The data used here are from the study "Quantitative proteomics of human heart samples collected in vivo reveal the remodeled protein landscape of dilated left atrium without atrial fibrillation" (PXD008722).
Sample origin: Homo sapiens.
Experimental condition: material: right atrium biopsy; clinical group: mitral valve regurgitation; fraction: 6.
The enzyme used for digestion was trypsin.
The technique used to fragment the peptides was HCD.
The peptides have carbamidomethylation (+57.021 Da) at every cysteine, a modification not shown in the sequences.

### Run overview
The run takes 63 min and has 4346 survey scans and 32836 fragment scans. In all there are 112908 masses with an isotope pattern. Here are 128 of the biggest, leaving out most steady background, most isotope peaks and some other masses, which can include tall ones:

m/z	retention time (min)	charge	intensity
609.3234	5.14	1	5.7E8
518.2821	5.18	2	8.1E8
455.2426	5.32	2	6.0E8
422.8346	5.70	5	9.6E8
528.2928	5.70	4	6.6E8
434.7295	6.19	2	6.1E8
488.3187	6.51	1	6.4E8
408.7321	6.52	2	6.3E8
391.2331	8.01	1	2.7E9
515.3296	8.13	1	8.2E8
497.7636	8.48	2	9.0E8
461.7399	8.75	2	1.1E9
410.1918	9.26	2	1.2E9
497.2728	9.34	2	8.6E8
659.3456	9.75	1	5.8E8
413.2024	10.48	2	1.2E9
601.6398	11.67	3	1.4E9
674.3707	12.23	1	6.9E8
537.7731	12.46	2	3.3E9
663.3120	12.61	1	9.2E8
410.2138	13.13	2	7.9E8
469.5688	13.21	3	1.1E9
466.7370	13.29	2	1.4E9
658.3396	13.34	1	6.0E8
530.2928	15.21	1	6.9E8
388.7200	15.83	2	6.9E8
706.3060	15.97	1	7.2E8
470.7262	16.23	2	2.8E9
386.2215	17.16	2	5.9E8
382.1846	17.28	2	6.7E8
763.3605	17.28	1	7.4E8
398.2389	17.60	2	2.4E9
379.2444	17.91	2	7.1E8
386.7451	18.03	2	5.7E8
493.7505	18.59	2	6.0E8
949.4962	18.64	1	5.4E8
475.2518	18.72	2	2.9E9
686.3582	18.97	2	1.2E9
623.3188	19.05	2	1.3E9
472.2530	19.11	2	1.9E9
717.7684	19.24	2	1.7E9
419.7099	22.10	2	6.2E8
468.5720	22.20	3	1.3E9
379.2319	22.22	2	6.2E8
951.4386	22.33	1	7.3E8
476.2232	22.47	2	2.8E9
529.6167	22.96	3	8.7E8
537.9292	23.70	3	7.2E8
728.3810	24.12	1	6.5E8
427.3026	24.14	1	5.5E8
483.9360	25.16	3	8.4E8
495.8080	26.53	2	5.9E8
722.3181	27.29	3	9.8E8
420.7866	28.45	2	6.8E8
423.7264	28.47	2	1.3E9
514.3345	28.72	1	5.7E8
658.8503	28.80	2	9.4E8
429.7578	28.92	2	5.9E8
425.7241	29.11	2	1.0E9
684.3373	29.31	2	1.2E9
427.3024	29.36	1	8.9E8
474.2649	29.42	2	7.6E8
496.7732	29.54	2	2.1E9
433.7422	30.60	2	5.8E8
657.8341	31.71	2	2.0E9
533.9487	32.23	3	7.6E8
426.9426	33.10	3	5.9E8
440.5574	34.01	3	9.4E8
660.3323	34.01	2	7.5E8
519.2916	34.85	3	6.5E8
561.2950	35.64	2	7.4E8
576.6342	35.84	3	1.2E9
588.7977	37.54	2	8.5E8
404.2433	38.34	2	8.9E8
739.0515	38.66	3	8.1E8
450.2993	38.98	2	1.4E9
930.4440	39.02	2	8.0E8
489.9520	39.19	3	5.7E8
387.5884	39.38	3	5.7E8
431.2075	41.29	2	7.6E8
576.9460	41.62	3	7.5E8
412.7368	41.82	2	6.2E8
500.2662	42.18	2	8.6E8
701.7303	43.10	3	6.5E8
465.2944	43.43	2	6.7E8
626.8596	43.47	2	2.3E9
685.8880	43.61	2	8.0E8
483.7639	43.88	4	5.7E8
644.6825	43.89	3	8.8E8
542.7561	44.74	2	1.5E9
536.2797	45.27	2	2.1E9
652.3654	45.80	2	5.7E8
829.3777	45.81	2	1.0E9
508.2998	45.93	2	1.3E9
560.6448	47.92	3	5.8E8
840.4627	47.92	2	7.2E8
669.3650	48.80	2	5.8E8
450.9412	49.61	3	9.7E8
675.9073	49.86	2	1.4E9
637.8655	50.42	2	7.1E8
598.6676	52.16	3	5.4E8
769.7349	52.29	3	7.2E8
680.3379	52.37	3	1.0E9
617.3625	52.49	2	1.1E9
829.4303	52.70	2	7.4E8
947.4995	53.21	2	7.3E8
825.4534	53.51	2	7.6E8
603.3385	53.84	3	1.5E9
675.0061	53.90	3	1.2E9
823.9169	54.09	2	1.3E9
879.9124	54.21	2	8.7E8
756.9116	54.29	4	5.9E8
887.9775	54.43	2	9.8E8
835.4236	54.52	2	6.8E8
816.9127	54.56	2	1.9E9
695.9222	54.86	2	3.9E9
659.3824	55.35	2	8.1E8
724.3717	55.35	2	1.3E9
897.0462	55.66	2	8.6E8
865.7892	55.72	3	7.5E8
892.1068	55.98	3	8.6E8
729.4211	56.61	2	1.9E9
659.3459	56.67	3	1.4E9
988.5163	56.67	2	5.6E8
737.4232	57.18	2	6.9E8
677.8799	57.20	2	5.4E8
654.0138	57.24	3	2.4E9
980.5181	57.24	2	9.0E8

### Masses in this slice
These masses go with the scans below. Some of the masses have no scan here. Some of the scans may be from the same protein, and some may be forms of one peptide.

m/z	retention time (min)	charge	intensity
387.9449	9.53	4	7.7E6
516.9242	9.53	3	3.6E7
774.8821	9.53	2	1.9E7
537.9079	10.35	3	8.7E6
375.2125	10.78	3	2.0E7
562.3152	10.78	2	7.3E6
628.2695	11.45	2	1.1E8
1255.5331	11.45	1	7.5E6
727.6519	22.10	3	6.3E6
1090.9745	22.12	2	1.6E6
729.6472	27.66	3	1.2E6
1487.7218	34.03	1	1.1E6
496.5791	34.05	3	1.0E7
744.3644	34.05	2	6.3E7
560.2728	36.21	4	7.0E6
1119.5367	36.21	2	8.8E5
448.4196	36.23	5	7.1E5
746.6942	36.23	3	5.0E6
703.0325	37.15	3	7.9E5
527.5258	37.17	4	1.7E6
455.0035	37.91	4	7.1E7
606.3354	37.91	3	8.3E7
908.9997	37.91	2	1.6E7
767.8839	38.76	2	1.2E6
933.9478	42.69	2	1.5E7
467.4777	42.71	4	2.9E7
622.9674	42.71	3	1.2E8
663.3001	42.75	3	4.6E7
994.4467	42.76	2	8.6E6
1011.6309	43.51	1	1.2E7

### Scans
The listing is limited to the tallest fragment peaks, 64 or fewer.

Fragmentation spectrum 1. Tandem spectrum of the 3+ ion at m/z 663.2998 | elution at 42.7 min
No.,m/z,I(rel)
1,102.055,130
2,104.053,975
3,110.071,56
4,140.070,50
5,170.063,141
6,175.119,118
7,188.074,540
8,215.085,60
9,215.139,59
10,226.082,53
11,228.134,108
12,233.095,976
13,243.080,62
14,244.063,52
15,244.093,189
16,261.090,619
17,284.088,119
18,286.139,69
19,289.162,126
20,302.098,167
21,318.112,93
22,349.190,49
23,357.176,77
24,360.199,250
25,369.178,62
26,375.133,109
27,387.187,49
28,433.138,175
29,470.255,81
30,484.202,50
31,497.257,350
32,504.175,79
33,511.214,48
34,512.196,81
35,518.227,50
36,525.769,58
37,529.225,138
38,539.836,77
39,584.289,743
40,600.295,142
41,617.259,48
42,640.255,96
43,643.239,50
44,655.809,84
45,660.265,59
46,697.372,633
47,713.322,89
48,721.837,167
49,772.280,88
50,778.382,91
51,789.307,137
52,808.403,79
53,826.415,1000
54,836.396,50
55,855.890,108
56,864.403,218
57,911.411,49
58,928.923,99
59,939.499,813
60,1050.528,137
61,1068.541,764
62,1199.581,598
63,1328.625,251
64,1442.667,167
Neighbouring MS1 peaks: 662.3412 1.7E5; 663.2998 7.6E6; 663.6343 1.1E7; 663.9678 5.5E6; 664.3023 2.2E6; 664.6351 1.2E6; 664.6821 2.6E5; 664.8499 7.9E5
Match: MEGDLNEMEIQ[Deamidated]LSHANR (prob. 99%)
From: Myosin-6 (MYH6, P13533) (or a close relative)
Fragment matches:
- 102.055: immonium E
- 104.053: immonium M
- 110.071: immonium H
- 175.119: y1
- 226.082: internal NE-H2O
- 228.134: internal LN
- 233.095: a2
- 243.080: b2-H2O
- 244.093: internal NE
- 261.090: b2
- 284.088: internal EGD-H2O
- 286.139: internal GDL
- 289.162: y2
- 302.098: internal EGD
- 318.112: b3
- 349.190: y6^2
- 357.176: internal LNE
- 360.199: y3
- 375.133: internal NEM
- 433.138: b4
- 470.255: y8^2
- 497.257: y4
- 504.175: internal NEME
- 525.769: y9-H2O^2
- 584.289: y5
- 600.295: y10^2
- 643.239: b6-NH3
- 655.809: y11-H2O^2
- 660.265: b6
- 697.372: y6
- 713.322: y12-NH3^2
- 721.837: y12^2
- 772.280: b7-NH3
- 778.382: y13^2
- 789.307: b7
- 808.403: y7-H2O
- 826.415: y7
- 855.890: y15-NH3^2
- 864.403: y15^2
- 928.923: y16^2
- 939.499: y8
- 1050.528: y9-H2O
- 1068.541: y9
- 1199.581: y10
- 1328.625: y11
- 1442.667: y12

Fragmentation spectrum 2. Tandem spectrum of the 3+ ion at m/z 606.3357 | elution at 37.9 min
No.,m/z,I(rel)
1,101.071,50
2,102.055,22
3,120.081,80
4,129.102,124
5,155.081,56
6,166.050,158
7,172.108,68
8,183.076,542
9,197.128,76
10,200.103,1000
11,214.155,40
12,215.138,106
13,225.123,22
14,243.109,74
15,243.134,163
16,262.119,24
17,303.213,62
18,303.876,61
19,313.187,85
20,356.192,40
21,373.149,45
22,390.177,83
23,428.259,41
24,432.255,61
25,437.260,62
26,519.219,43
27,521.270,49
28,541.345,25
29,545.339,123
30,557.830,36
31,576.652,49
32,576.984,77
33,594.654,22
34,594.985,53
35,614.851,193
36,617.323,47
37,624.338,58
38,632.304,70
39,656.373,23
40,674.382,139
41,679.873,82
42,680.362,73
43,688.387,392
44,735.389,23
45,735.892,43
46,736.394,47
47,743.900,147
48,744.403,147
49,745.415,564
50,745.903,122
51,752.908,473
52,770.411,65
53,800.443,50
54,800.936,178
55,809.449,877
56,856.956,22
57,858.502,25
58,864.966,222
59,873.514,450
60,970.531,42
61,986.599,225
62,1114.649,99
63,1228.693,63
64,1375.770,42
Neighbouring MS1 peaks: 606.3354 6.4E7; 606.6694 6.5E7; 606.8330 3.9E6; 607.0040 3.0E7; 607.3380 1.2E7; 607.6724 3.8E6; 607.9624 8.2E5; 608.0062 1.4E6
Match: AQLEFNQIKAEIERK (prob. 99%)
From: Myosin-6 (MYH6, P13533) (or a close relative)
Fragment matches:
- 101.071: immonium Q
- 102.055: immonium E
- 120.081: immonium F
- 129.102: y1-H2O
- 172.108: a2
- 183.076: b2-NH3
- 200.103: b2
- 215.138: internal LE-CO
- 225.123: internal LE-H2O
- 243.109: internal NQ
- 243.134: internal LE
- 262.119: internal FN
- 303.213: y2
- 313.187: b3
- 356.192: internal NQI
- 390.177: internal FNQ
- 428.259: y7-H2O^2
- 432.255: y3
- 437.260: y7^2
- 519.219: internal EFNQ
- 545.339: y4
- 557.830: y9^2
- 614.851: y10^2
- 656.373: y5-H2O
- 674.382: y5
- 679.873: y11-NH3^2
- 688.387: y11^2
- 743.900: y12-H2O^2
- 744.403: y12-H2O^2 M+1
- 745.415: y6
- 752.908: y12^2
- 800.443: y13-H2O^2
- 800.936: y13-NH3^2
- 809.449: y13^2
- 864.966: y14-NH3^2
- 873.514: y7
- 986.599: y8
- 1114.649: y9
- 1228.693: y10
- 1375.770: y11

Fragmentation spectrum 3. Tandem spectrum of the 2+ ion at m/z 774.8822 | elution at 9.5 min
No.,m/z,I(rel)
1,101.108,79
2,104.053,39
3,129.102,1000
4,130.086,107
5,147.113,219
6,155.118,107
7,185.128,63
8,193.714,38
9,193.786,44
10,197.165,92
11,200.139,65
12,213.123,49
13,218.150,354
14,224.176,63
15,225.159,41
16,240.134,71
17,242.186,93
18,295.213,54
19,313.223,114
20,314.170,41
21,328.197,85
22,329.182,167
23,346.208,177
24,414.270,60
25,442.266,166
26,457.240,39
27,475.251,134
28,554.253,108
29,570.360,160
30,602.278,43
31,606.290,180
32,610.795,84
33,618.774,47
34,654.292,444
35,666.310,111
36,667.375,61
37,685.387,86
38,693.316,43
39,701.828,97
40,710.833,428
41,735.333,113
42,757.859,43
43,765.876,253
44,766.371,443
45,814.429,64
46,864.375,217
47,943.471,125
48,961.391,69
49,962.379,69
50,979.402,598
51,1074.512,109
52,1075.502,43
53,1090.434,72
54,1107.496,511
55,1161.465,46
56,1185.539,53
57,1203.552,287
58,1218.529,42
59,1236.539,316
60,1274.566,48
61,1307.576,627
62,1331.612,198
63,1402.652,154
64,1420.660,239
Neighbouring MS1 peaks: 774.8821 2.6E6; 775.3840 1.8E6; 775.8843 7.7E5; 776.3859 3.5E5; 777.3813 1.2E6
Match: KLAEKDEEMEQAK (prob. 99%)
From: Myosin-6 (MYH6, P13533) (or a close relative)
Fragment matches:
- 101.108: a1
- 104.053: immonium M
- 129.102: y1-H2O
- 130.086: y1-NH3
- 147.113: y1
- 185.128: internal LA
- 200.139: y2-H2O
- 218.150: y2
- 224.176: b2-H2O
- 225.159: b2-NH3
- 242.186: b2
- 295.213: b3-H2O
- 313.223: b3
- 314.170: internal LAE
- 328.197: y3-H2O
- 329.182: y3-NH3
- 346.208: y3
- 414.270: a4
- 442.266: b4
- 457.240: y4-H2O
- 475.251: y4
- 554.253: y9^2
- 570.360: b5
- 602.278: b10^2
- 606.290: y5
- 618.774: y10^2
- 654.292: y11^2
- 666.310: b11^2
- 667.375: b6-H2O
- 685.387: b6
- 693.316: b12-NH3^2
- 701.828: b12^2
- 710.833: y12^2
- 735.333: y6
- 765.876: parent-H2O^2
- 766.371: parent-NH3^2
- 814.429: b7
- 864.375: y7
- 943.471: b8
- 961.391: y8-H2O
- 962.379: y8-NH3
- 979.402: y8
- 1074.512: b9
- 1107.496: y9
- 1185.539: b10-H2O
- 1203.552: b10
- 1218.529: y10-H2O
- 1236.539: y10
- 1307.576: y11
- 1331.612: b11
- 1402.652: b12
- 1420.660: y12

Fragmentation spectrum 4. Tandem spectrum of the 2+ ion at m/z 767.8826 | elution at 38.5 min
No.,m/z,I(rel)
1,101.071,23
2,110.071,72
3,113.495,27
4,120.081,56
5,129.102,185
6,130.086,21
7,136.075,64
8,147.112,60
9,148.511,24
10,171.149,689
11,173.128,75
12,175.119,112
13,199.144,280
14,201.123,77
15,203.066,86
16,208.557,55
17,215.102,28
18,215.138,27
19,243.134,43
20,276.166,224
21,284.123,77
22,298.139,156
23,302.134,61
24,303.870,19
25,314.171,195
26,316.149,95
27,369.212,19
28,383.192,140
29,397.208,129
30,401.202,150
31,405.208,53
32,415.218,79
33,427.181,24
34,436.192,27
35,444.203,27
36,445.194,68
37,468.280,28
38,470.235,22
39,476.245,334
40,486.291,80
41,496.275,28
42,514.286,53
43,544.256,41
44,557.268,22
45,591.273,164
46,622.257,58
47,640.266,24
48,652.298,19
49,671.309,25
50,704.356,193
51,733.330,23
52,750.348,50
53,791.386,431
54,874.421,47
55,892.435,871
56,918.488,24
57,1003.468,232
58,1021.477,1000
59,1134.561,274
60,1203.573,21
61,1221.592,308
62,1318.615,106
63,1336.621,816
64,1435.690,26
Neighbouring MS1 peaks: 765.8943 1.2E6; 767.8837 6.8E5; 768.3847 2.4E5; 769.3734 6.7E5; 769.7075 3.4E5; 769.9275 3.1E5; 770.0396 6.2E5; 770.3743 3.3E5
Match: VVDSLQ[Deamidated]TSLDAETR (prob. 99%)
From: Myosin-6 (MYH6, P13533) (or a close relative)
Fragment matches:
- 171.149: a2
- 173.128: internal SL-CO
- 175.119: y1
- 199.144: b2
- 201.123: internal SL
- 203.066: internal DS
- 215.102: internal VD
- 215.138: internal LQ[Deamidated]-CO
- 243.134: internal LQ[Deamidated]
- 276.166: y2
- 284.123: internal VDS-H2O
- 298.139: internal DSL-H2O
- 302.134: internal VDS
- 314.171: b3
- 316.149: internal DSL
- 383.192: b4-H2O
- 401.202: b4
- 405.208: y3
- 415.218: internal VDSL
- 445.194: internal DSLQ[Deamidated]
- 476.245: y4
- 486.291: a5
- 496.275: b5-H2O
- 514.286: b5
- 591.273: y5
- 704.356: y6
- 791.386: y7
- 874.421: y8-H2O
- 892.435: y8
- 1003.468: y9-H2O
- 1021.477: y9
- 1134.561: y10
- 1203.573: y11-H2O
- 1221.592: y11
- 1318.615: y12-H2O
- 1336.621: y12
- 1435.690: y13

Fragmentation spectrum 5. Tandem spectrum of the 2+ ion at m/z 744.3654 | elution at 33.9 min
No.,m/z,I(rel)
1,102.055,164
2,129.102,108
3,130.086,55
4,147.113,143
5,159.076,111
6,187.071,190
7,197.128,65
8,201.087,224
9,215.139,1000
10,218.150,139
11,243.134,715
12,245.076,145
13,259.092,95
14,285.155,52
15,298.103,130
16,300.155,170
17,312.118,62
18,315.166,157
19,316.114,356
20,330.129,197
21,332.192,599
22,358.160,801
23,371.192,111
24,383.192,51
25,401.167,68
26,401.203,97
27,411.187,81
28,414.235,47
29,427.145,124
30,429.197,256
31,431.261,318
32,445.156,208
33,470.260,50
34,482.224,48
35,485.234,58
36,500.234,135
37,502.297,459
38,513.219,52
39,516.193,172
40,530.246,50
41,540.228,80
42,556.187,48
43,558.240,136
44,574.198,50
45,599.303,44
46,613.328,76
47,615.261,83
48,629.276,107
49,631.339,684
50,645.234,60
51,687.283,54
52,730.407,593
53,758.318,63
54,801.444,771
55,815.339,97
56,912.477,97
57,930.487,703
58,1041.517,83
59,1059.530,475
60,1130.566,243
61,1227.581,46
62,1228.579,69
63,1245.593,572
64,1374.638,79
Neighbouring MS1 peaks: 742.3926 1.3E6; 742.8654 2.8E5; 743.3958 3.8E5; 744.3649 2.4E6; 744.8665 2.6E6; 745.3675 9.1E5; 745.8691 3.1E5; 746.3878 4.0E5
Match: LQ[Deamidated]DAEEAVEAVNAK (prob. 98%)
From: Myosin-6 (MYH6, P13533)
Fragment matches:
- 102.055: immonium E
- 129.102: y1-H2O
- 130.086: y1-NH3
- 147.113: y1
- 159.076: internal DA-CO
- 187.071: internal DA
- 201.087: internal AE
- 215.139: a2
- 218.150: y2
- 243.134: b2
- 245.076: internal Q[Deamidated]D
- 259.092: internal EE
- 285.155: internal AVN
- 300.155: internal EAV
- 312.118: internal AEE-H2O
- 315.166: y3-NH3
- 316.114: internal Q[Deamidated]DA
- 330.129: internal AEE
- 332.192: y3
- 358.160: b3
- 371.192: internal AVEA
- 401.167: internal AEEA
- 401.203: a4
- 411.187: b4-H2O
- 414.235: y4-NH3
- 429.197: b4
- 431.261: y4
- 445.156: internal Q[Deamidated]DAE
- 502.297: y5
- 530.246: a5
- 540.228: b5-H2O
- 558.240: b5
- 613.328: y6-H2O
- 631.339: y6
- 687.283: b6
- 730.407: y7
- 758.318: b7
- 801.444: y8
- 912.477: y9-H2O
- 930.487: y9
- 1041.517: y10-H2O
- 1059.530: y10
- 1130.566: y11
- 1227.581: y12-H2O
- 1228.579: y12-H2O M+1
- 1245.593: y12
- 1374.638: y13

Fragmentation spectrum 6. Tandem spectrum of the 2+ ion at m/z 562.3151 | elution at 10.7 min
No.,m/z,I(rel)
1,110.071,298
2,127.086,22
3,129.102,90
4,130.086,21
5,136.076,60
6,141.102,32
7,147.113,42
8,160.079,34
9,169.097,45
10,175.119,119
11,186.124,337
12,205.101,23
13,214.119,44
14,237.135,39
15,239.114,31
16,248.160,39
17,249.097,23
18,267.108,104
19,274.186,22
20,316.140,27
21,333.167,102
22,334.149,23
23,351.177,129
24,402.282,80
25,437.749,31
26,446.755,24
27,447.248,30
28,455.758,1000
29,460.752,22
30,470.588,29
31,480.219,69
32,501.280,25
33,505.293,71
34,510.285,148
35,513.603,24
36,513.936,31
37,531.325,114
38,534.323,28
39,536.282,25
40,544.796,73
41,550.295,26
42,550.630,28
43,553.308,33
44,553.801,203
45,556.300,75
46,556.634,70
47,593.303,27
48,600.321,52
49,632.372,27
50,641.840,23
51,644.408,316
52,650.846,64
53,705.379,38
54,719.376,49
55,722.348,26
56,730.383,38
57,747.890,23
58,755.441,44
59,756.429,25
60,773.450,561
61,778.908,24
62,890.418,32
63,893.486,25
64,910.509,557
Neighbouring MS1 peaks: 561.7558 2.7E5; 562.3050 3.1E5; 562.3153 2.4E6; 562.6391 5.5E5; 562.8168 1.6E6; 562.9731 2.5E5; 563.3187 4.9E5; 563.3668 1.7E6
Match: NVHELEKVR (prob. 99%)
From: Myosin-6 (MYH6, P13533)
Fragment matches:
- 110.071: immonium H
- 175.119: y1
- 186.124: a2
- 214.119: b2
- 237.135: internal VH
- 239.114: internal HE-CO
- 249.097: internal HE-H2O
- 267.108: internal HE
- 274.186: y2
- 333.167: b3-H2O
- 334.149: b3-NH3
- 351.177: b3
- 402.282: y3
- 446.755: y7-H2O^2
- 447.248: y7-NH3^2
- 455.758: y7^2
- 480.219: b4
- 505.293: y8^2
- 531.325: y4
- 553.308: parent-H2O^2
- 553.801: parent-NH3^2
- 593.303: b5
- 644.408: y5
- 722.348: b6
- 755.441: y6-H2O
- 756.429: y6-NH3
- 773.450: y6
- 893.486: y7-NH3
- 910.509: y7

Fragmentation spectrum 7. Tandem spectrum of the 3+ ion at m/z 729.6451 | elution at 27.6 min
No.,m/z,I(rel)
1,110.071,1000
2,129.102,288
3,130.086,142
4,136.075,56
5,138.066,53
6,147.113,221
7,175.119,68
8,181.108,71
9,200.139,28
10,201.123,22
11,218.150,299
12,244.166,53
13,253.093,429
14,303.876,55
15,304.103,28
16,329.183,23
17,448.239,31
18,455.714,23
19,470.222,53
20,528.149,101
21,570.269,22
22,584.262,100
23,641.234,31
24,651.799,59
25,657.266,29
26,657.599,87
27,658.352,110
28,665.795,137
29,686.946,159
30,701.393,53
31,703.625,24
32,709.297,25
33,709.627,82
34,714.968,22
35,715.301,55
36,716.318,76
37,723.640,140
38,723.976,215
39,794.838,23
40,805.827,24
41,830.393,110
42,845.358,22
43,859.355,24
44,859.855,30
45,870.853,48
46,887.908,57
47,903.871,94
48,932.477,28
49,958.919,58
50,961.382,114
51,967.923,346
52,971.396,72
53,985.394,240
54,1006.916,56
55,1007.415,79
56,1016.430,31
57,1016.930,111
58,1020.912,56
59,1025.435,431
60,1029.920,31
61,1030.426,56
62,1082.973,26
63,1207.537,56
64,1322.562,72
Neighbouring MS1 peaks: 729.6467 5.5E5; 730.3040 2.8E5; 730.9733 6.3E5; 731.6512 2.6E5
Match: HDCDLLREQYEEETEAK and a sodium ion in place of a proton (+21.982 Da), position not fixed by the fragments (prob. 90%)
From: Myosin-6 (MYH6, P13533) (or a close relative)
Fragment matches:
- 110.071: immonium H
- 129.102: y1-H2O
- 130.086: y1-NH3
- 136.075: immonium Y
- 147.113: y1
- 200.139: y2-H2O
- 201.123: y2-NH3
- 218.150: y2
- 253.093: b2
- 455.714: b7^2
- 470.222: y4
- 528.149: b4
- 584.262: b9^2
- 641.234: b5
- 665.795: b10^2
- 723.640: parent-H2O^3
- 723.976: parent-NH3^3
- 794.838: b12^2
- 830.393: y13^2
- 859.355: b13^2
- 859.855: b13^2 M+1
- 887.908: y14^2
- 958.919: y15-H2O^2
- 967.923: y15^2
- 985.394: b15^2
- 1016.430: y16-H2O^2
- 1016.930: y16-NH3^2
- 1020.912: b16^2
- 1025.435: y16^2

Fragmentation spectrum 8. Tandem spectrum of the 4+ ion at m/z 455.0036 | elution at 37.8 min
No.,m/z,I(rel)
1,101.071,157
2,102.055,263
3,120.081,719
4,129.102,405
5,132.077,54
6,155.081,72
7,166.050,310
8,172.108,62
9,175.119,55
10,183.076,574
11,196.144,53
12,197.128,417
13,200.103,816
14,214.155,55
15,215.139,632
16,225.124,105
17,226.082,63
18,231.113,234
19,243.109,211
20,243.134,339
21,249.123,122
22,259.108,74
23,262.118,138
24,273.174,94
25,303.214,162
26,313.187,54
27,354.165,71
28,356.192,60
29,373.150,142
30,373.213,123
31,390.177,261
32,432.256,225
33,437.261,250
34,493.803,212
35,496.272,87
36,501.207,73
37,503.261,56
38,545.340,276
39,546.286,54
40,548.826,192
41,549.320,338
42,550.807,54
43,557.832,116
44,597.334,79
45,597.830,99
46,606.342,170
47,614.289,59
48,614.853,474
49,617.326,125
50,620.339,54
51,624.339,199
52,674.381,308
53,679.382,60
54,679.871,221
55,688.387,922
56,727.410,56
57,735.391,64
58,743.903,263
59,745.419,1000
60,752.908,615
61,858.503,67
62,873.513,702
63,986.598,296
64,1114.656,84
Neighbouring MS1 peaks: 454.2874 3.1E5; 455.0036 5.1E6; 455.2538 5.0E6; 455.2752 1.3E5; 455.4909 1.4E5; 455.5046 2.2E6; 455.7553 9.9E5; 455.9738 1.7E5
The same neutral mass as scan 2, at another charge and at about the same time. Shared peaks include that scan's y7, y7^2, y8, y9, y9^2, y10^2, y11^2 and y12^2.
Match: AQLEFNQIKAEIERK (prob. 99%)
From: Myosin-6 (MYH6, P13533) (or a close relative)
Fragment matches:
- 101.071: immonium Q
- 102.055: immonium E
- 120.081: immonium F
- 129.102: y1-H2O
- 172.108: a2
- 183.076: b2-NH3
- 200.103: b2
- 215.139: internal LE-CO
- 225.124: internal LE-H2O
- 243.109: internal NQ
- 243.134: internal LE
- 262.118: internal FN
- 273.174: y4^2
- 303.214: y2
- 313.187: b3
- 356.192: internal NQI
- 373.213: y6^2
- 390.177: internal FNQ
- 432.256: y3
- 437.261: y7^2
- 493.803: y8^2
- 503.261: internal FNQI
- 545.340: y4
- 548.826: y9-H2O^2
- 549.320: y9-NH3^2
- 557.832: y9^2
- 606.342: y10-NH3^2
- 614.853: y10^2
- 674.381: y5
- 679.382: y11-H2O^2
- 679.871: y11-NH3^2
- 688.387: y11^2
- 727.410: y6-H2O
- 743.903: y12-H2O^2
- 745.419: y6
- 752.908: y12^2
- 873.513: y7
- 986.598: y8
- 1114.656: y9

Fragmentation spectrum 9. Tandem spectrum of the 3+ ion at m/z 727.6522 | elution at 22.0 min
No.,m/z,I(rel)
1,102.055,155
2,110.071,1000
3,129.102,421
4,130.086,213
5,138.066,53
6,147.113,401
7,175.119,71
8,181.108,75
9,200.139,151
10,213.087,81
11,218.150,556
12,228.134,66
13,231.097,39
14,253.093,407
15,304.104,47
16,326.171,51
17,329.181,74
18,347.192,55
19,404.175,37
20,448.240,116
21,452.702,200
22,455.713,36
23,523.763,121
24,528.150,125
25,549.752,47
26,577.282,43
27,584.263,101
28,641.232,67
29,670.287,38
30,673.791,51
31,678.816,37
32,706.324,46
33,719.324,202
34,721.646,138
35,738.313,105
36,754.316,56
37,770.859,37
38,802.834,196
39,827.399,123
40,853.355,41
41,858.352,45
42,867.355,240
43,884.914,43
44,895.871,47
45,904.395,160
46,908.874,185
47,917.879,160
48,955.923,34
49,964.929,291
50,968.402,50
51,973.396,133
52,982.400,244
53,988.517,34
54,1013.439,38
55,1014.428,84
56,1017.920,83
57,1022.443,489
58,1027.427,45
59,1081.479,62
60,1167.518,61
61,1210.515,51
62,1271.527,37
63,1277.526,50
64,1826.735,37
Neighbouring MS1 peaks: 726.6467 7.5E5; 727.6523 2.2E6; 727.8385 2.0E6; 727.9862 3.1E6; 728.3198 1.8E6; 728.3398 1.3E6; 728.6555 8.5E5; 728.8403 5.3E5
Match: unknown

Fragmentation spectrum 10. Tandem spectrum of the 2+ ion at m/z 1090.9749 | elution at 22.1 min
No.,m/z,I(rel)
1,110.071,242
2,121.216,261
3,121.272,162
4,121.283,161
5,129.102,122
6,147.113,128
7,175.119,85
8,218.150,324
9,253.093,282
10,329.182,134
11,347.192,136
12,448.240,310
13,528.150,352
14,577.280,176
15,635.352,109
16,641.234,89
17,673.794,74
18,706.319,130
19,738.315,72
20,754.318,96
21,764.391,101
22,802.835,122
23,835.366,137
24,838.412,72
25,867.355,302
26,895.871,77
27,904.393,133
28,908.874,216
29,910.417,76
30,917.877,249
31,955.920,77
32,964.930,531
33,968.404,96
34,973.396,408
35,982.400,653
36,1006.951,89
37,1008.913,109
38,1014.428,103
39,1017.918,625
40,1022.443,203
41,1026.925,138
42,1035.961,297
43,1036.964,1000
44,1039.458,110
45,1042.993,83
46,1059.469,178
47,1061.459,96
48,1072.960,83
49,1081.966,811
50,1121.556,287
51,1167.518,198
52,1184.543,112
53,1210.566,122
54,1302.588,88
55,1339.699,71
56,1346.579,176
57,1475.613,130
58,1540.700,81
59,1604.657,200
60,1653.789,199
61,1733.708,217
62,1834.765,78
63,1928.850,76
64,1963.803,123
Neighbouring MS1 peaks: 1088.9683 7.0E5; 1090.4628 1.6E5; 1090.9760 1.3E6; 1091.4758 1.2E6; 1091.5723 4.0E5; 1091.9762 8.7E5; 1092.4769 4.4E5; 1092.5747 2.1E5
Match: none found

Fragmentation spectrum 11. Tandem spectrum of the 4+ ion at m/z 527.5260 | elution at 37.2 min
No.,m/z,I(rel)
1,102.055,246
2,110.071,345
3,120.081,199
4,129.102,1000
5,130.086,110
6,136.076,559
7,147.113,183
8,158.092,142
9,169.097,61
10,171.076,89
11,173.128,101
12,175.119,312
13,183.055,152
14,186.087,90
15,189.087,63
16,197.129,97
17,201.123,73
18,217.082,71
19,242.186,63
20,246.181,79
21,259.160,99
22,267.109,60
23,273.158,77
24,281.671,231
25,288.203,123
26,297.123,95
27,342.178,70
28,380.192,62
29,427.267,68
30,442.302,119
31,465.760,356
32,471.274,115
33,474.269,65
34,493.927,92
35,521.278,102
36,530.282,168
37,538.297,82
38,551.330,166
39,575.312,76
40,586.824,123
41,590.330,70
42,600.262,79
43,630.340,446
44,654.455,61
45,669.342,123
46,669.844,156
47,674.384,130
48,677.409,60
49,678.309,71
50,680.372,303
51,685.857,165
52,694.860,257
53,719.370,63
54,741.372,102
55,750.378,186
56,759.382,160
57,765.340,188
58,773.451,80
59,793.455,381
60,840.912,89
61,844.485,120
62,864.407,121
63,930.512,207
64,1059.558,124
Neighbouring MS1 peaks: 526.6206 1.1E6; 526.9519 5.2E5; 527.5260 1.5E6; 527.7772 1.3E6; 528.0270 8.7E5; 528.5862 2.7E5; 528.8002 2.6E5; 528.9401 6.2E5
Match: LKNAYEESLEHLETFKR (prob. 99%)
From: Myosin-6 (MYH6, P13533) (or a close relative)
Fragment matches:
- 102.055: immonium E
- 110.071: immonium H
- 120.081: immonium F
- 136.076: immonium Y
- 158.092: y1-NH3
- 173.128: internal SL-CO
- 175.119: y1
- 186.087: internal NA
- 189.087: internal ES-CO
- 201.123: internal SL
- 217.082: internal ES
- 242.186: b2
- 267.109: internal EH
- 380.192: internal LEH
- 427.267: b4
- 465.760: y7^2
- 521.278: y8-H2O^2
- 530.282: y8^2
- 551.330: y4
- 586.824: y9^2
- 590.330: b5
- 630.340: y10^2
- 680.372: y5
- 685.857: y11-H2O^2
- 694.860: y11^2
- 719.370: b6
- 750.378: y12-H2O^2
- 759.382: y12^2
- 793.455: y6
- 840.912: y13^2
- 930.512: y7
- 1059.558: y8

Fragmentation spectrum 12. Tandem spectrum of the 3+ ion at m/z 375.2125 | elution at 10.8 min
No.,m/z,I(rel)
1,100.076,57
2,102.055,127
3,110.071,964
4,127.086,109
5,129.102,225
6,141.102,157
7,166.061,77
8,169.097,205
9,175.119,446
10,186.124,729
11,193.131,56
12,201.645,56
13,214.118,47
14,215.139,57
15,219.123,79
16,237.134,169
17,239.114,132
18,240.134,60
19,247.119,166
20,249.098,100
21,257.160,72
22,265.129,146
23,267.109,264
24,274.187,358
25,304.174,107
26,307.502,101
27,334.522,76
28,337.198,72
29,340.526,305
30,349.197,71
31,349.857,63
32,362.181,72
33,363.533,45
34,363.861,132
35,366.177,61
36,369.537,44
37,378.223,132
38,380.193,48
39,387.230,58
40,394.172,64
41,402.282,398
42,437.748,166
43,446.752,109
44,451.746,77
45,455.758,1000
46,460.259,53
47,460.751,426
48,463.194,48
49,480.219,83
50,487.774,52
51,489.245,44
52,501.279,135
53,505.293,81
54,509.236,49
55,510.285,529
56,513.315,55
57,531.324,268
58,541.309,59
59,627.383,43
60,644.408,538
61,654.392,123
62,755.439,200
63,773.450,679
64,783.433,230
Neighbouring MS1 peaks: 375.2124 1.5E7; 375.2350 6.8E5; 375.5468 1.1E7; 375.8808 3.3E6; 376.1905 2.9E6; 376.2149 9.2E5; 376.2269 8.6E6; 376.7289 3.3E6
Same neutral mass as scan 6, in a different charge state and at about the same time. The peaks in common include scan 6's y1, y2, y3, y4, y5, y6, y7^2 and y8^2.
Match: NVHELEKVR (prob. 99%)
From: Myosin-6 (MYH6, P13533)
Fragment matches:
- 102.055: immonium E
- 110.071: immonium H
- 175.119: y1
- 186.124: a2
- 193.131: y3-NH3^2
- 201.645: y3^2
- 214.118: b2
- 237.134: internal VH
- 239.114: internal HE-CO
- 249.098: internal HE-H2O
- 257.160: y2-NH3
- 267.109: internal HE
- 274.187: y2
- 304.174: y7^3
- 337.198: y8^3
- 362.181: internal HEL-H2O
- 366.177: internal VHE
- 369.537: parent-NH3^3
- 378.223: y6-H2O^2
- 380.193: internal HEL
- 387.230: y6^2
- 402.282: y3
- 446.752: y7-H2O^2
- 455.758: y7^2
- 463.194: b4-NH3
- 480.219: b4
- 505.293: y8^2
- 509.236: internal HELE
- 513.315: y4-H2O
- 531.324: y4
- 627.383: y5-NH3
- 644.408: y5
- 755.439: y6-H2O
- 773.450: y6

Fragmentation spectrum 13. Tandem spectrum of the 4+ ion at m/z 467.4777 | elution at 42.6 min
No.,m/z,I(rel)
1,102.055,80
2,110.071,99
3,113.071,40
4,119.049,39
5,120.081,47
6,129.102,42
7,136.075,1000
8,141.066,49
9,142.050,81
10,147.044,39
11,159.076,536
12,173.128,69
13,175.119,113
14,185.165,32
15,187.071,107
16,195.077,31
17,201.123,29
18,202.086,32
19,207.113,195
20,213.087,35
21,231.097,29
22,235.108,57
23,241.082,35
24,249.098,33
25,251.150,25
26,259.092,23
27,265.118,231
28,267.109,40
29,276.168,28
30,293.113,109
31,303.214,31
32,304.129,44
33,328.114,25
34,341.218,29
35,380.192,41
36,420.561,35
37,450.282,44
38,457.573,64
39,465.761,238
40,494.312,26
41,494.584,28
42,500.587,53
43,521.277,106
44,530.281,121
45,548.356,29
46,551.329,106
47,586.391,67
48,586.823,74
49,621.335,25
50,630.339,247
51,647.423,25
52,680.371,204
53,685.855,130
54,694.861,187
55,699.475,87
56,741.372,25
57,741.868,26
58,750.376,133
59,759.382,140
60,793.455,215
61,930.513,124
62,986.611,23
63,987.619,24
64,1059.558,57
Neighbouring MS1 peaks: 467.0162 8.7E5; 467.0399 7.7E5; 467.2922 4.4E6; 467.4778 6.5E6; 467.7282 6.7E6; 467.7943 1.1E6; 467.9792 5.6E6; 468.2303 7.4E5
Relative to scan 11, this peptide measures about 240.19 Da lighter. Recurring here: scan 11's y7, y7^2, y8, y8^2, y9^2, y10^2, y11^2 and y12^2. Shifted by that mass: that scan's b4 to 187.071 (b2 here).
Match: N[Deamidated]AYEESLEHLETFKR (prob. 98%)
From: Myosin-6 (MYH6, P13533) (or a close relative)
Fragment matches:
- 102.055: immonium E
- 110.071: immonium H
- 120.081: immonium F
- 136.075: immonium Y
- 159.076: a2
- 173.128: internal SL-CO
- 175.119: y1
- 187.071: b2
- 201.123: internal SL
- 207.113: internal AY-CO
- 213.087: internal ET-H2O
- 231.097: internal ET
- 235.108: internal AY
- 241.082: internal EE-H2O
- 249.098: internal EH-H2O
- 251.150: internal HL
- 259.092: internal EE
- 265.118: internal YE-CO
- 267.109: internal EH
- 276.168: y4^2
- 293.113: internal YE
- 303.214: y2
- 380.192: y12^4
- 420.561: y10^3
- 450.282: y3
- 465.761: y7^2
- 521.277: y8-H2O^2
- 530.281: y8^2
- 551.329: y4
- 586.823: y9^2
- 621.335: y10-H2O^2
- 630.339: y10^2
- 680.371: y5
- 685.855: y11-H2O^2
- 694.861: y11^2
- 750.376: y12-H2O^2
- 759.382: y12^2
- 793.455: y6
- 930.513: y7
- 1059.558: y8

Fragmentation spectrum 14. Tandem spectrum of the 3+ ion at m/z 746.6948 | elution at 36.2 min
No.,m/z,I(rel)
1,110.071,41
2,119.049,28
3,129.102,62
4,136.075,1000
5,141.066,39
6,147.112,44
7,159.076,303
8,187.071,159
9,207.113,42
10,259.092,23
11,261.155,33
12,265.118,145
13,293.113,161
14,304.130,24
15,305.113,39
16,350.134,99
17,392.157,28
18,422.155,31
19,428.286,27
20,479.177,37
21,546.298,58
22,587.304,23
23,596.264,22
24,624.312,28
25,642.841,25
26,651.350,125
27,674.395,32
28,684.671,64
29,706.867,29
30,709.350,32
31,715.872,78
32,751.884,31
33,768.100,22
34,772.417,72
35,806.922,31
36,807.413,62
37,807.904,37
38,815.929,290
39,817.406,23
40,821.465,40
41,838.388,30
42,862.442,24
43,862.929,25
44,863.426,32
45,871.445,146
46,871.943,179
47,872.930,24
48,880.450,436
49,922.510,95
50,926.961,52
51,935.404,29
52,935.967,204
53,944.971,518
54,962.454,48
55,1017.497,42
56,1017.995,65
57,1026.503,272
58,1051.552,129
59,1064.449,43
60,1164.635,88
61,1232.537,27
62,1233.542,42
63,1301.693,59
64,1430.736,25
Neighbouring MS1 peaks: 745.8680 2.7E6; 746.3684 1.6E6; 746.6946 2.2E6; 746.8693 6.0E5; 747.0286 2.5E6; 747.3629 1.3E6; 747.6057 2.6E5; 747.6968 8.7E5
Against scan 13, this peptide measures about 371.18 Da heavier. The peaks in common include that scan's b2. Moved by the same mass: scan 13's y1 to 546.298 (y4 here), y2 to 674.395 (y5 here), y3 to 821.465 (y6 here), y4 to 922.510 (y7 here), y5 to 1051.552 (y8 here).
Match: N[Deamidated]AYEESLEHLETFKRENK (prob. 98%)
From: Myosin-6 (MYH6, P13533) (or a close relative)
Fragment matches:
- 110.071: immonium H
- 129.102: y1-H2O
- 136.075: immonium Y
- 147.112: y1
- 159.076: a2
- 187.071: b2
- 259.092: internal EE
- 261.155: y2
- 265.118: internal YE-CO
- 293.113: internal YE
- 350.134: b3
- 422.155: internal YEE
- 479.177: b4
- 546.298: y4
- 642.841: y10-NH3^2
- 651.350: y10^2
- 674.395: y5
- 684.671: y16^3
- 706.867: y11-H2O^2
- 715.872: y11^2
- 772.417: y12^2
- 806.922: y13-H2O^2
- 807.413: y13-NH3^2
- 815.929: y13^2
- 821.465: y6
- 871.445: y14-H2O^2
- 871.943: y14-NH3^2
- 880.450: y14^2
- 922.510: y7
- 935.967: y15-H2O^2
- 944.971: y15^2
- 1017.497: y16-H2O^2
- 1017.995: y16-NH3^2
- 1026.503: y16^2
- 1051.552: y8
- 1164.635: y9
- 1301.693: y10
- 1430.736: y11

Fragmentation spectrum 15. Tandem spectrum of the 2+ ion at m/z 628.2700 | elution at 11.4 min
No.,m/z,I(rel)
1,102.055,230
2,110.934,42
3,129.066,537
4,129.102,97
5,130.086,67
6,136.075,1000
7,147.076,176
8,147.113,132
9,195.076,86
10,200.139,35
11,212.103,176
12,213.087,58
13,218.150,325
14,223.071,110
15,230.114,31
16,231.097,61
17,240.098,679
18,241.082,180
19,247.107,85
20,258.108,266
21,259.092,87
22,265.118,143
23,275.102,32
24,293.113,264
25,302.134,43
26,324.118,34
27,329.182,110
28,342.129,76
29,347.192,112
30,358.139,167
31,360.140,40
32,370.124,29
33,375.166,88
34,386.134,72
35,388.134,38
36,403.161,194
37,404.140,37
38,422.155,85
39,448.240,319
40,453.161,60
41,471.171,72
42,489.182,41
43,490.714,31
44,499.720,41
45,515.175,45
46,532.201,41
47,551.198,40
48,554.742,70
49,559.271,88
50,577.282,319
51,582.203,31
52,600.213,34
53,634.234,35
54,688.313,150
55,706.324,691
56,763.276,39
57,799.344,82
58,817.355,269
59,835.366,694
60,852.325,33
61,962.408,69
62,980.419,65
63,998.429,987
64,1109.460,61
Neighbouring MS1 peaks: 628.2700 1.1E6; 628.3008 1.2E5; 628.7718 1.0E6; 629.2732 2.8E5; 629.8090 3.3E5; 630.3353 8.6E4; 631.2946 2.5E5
Match: EQYEEETEAK (prob. 99%)
From: Myosin-6 (MYH6, P13533) (or a close relative)
Fragment matches:
- 102.055: a1
- 129.102: y1-H2O
- 130.086: y1-NH3
- 136.075: immonium Y
- 147.113: y1
- 200.139: y2-H2O
- 213.087: internal ET-H2O
- 218.150: y2
- 230.114: a2
- 231.097: internal ET
- 240.098: b2-H2O
- 241.082: b2-NH3
- 258.108: b2
- 259.092: internal EE
- 265.118: internal YE-CO
- 275.102: internal YE-H2O
- 293.113: internal YE
- 302.134: internal TEA
- 329.182: y3-H2O
- 342.129: internal EET-H2O
- 347.192: y3
- 360.140: internal EET
- 370.124: internal EEE-H2O
- 388.134: internal EEE
- 403.161: b3-H2O
- 404.140: b3-NH3
- 422.155: internal YEE
- 448.240: y4
- 489.182: internal EEET
- 490.714: y8-H2O^2
- 499.720: y8^2
- 532.201: b4-H2O
- 551.198: internal YEEE
- 554.742: y9-H2O^2
- 559.271: y5-H2O
- 577.282: y5
- 688.313: y6-H2O
- 706.324: y6
- 817.355: y7-H2O
- 835.366: y7
- 980.419: y8-H2O
- 998.429: y8
- 1109.460: y9-NH3

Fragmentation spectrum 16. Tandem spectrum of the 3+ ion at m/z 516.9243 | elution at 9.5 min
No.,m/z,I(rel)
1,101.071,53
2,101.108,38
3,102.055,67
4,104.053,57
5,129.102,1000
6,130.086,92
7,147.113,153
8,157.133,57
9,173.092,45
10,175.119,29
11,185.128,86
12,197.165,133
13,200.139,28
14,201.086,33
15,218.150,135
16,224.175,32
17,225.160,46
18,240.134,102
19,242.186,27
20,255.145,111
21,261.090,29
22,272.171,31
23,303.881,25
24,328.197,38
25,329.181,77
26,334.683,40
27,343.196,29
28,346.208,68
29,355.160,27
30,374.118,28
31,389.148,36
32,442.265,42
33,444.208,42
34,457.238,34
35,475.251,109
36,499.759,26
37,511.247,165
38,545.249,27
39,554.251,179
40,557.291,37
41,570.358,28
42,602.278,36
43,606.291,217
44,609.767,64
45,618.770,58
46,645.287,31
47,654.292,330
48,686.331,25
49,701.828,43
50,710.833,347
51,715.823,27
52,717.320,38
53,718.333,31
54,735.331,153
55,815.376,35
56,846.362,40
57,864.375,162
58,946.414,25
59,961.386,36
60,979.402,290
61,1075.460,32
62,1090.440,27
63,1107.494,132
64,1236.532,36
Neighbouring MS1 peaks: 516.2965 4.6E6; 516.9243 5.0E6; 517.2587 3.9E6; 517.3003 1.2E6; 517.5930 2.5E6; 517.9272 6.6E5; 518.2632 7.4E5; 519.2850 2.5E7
The same neutral mass as scan 3, at another charge and at about the same time. Shared peaks include scan 3's y7, y8, y9, y9^2, y10, y10^2, y11^2 and y12^2.
Match: KLAEKDEEMEQAK (prob. 99%)
From: Myosin-6 (MYH6, P13533) (or a close relative)
Fragment matches:
- 101.071: immonium Q
- 101.108: a1
- 102.055: immonium E
- 104.053: immonium M
- 129.102: y1-H2O
- 130.086: y1-NH3
- 147.113: y1
- 157.133: internal LA-CO
- 173.092: internal AE-CO
- 185.128: internal LA
- 200.139: y2-H2O
- 201.086: internal AE
- 218.150: y2
- 224.175: b2-H2O
- 225.160: b2-NH3
- 242.186: b2
- 261.090: internal EM
- 328.197: y3-H2O
- 329.181: y3-NH3
- 334.683: b6-NH3^2
- 343.196: b6^2
- 346.208: y3
- 374.118: internal DEE
- 389.148: internal MEQ
- 442.265: b4
- 444.208: internal AEKD
- 457.238: y4-H2O
- 475.251: y4
- 511.247: parent-NH3^3
- 545.249: y9-H2O^2
- 554.251: y9^2
- 570.358: b5
- 602.278: b10^2
- 606.291: y5
- 609.767: y10-H2O^2
- 618.770: y10^2
- 645.287: y11-H2O^2
- 654.292: y11^2
- 701.828: b12^2
- 710.833: y12^2
- 717.320: y6-H2O
- 735.331: y6
- 846.362: y7-H2O
- 864.375: y7
- 961.386: y8-H2O
- 979.402: y8
- 1107.494: y9
- 1236.532: y10

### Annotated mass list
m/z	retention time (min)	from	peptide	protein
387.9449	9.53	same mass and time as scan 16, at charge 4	KLAEKDEEMEQAK	MYH6 (or a close relative)
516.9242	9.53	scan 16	KLAEKDEEMEQAK	MYH6 (or a close relative)
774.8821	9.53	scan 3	KLAEKDEEMEQAK	MYH6 (or a close relative)
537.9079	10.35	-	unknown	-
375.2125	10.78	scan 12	NVHELEKVR	MYH6
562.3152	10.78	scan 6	NVHELEKVR	MYH6
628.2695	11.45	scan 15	EQYEEETEAK	MYH6 (or a close relative)
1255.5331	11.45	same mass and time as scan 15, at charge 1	EQYEEETEAK	MYH6 (or a close relative)
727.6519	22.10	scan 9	unknown	-
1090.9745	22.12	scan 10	unknown	-
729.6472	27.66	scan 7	HDCDLLREQYEEETEAK plus a sodium ion in place of a proton (+21.982 Da), site not determined	MYH6 (or a close relative)
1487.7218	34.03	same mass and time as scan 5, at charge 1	LQ[Deamidated]DAEEAVEAVNAK	MYH6
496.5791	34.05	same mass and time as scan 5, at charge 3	LQ[Deamidated]DAEEAVEAVNAK	MYH6
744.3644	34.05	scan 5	LQ[Deamidated]DAEEAVEAVNAK	MYH6
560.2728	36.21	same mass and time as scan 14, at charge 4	N[Deamidated]AYEESLEHLETFKRENK	MYH6 (or a close relative)
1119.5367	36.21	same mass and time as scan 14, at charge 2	N[Deamidated]AYEESLEHLETFKRENK	MYH6 (or a close relative)
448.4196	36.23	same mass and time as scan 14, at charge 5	N[Deamidated]AYEESLEHLETFKRENK	MYH6 (or a close relative)
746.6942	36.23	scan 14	N[Deamidated]AYEESLEHLETFKRENK	MYH6 (or a close relative)
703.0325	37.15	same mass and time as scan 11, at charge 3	LKNAYEESLEHLETFKR	MYH6 (or a close relative)
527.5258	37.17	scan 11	LKNAYEESLEHLETFKR	MYH6 (or a close relative)
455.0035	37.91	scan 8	AQLEFNQIKAEIERK	MYH6 (or a close relative)
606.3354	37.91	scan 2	AQLEFNQIKAEIERK	MYH6 (or a close relative)
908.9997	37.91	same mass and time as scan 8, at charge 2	AQLEFNQIKAEIERK	MYH6 (or a close relative)
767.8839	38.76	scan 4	VVDSLQ[Deamidated]TSLDAETR	MYH6 (or a close relative)
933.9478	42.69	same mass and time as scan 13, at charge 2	N[Deamidated]AYEESLEHLETFKR	MYH6 (or a close relative)
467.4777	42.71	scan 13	N[Deamidated]AYEESLEHLETFKR	MYH6 (or a close relative)
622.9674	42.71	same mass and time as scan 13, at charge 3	N[Deamidated]AYEESLEHLETFKR	MYH6 (or a close relative)
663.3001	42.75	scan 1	MEGDLNEMEIQ[Deamidated]LSHANR	MYH6 (or a close relative)
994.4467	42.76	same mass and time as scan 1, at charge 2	MEGDLNEMEIQ[Deamidated]LSHANR	MYH6 (or a close relative)
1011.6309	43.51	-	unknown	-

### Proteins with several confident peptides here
- Scans 1, 2, 3, 4, 5, 6, 7, 8, 11, 12, 13, 14, 15 and 16: 11 peptides of Myosin-6 (MYH6, P13533). These scans cover residues 1340-1356, 1399-1412, 1486-1505, 1524-1532, 1563-1589, 1595-1608 and 1620-1636 of its 1939 residues. 9 of the peptides could also come from a close relative.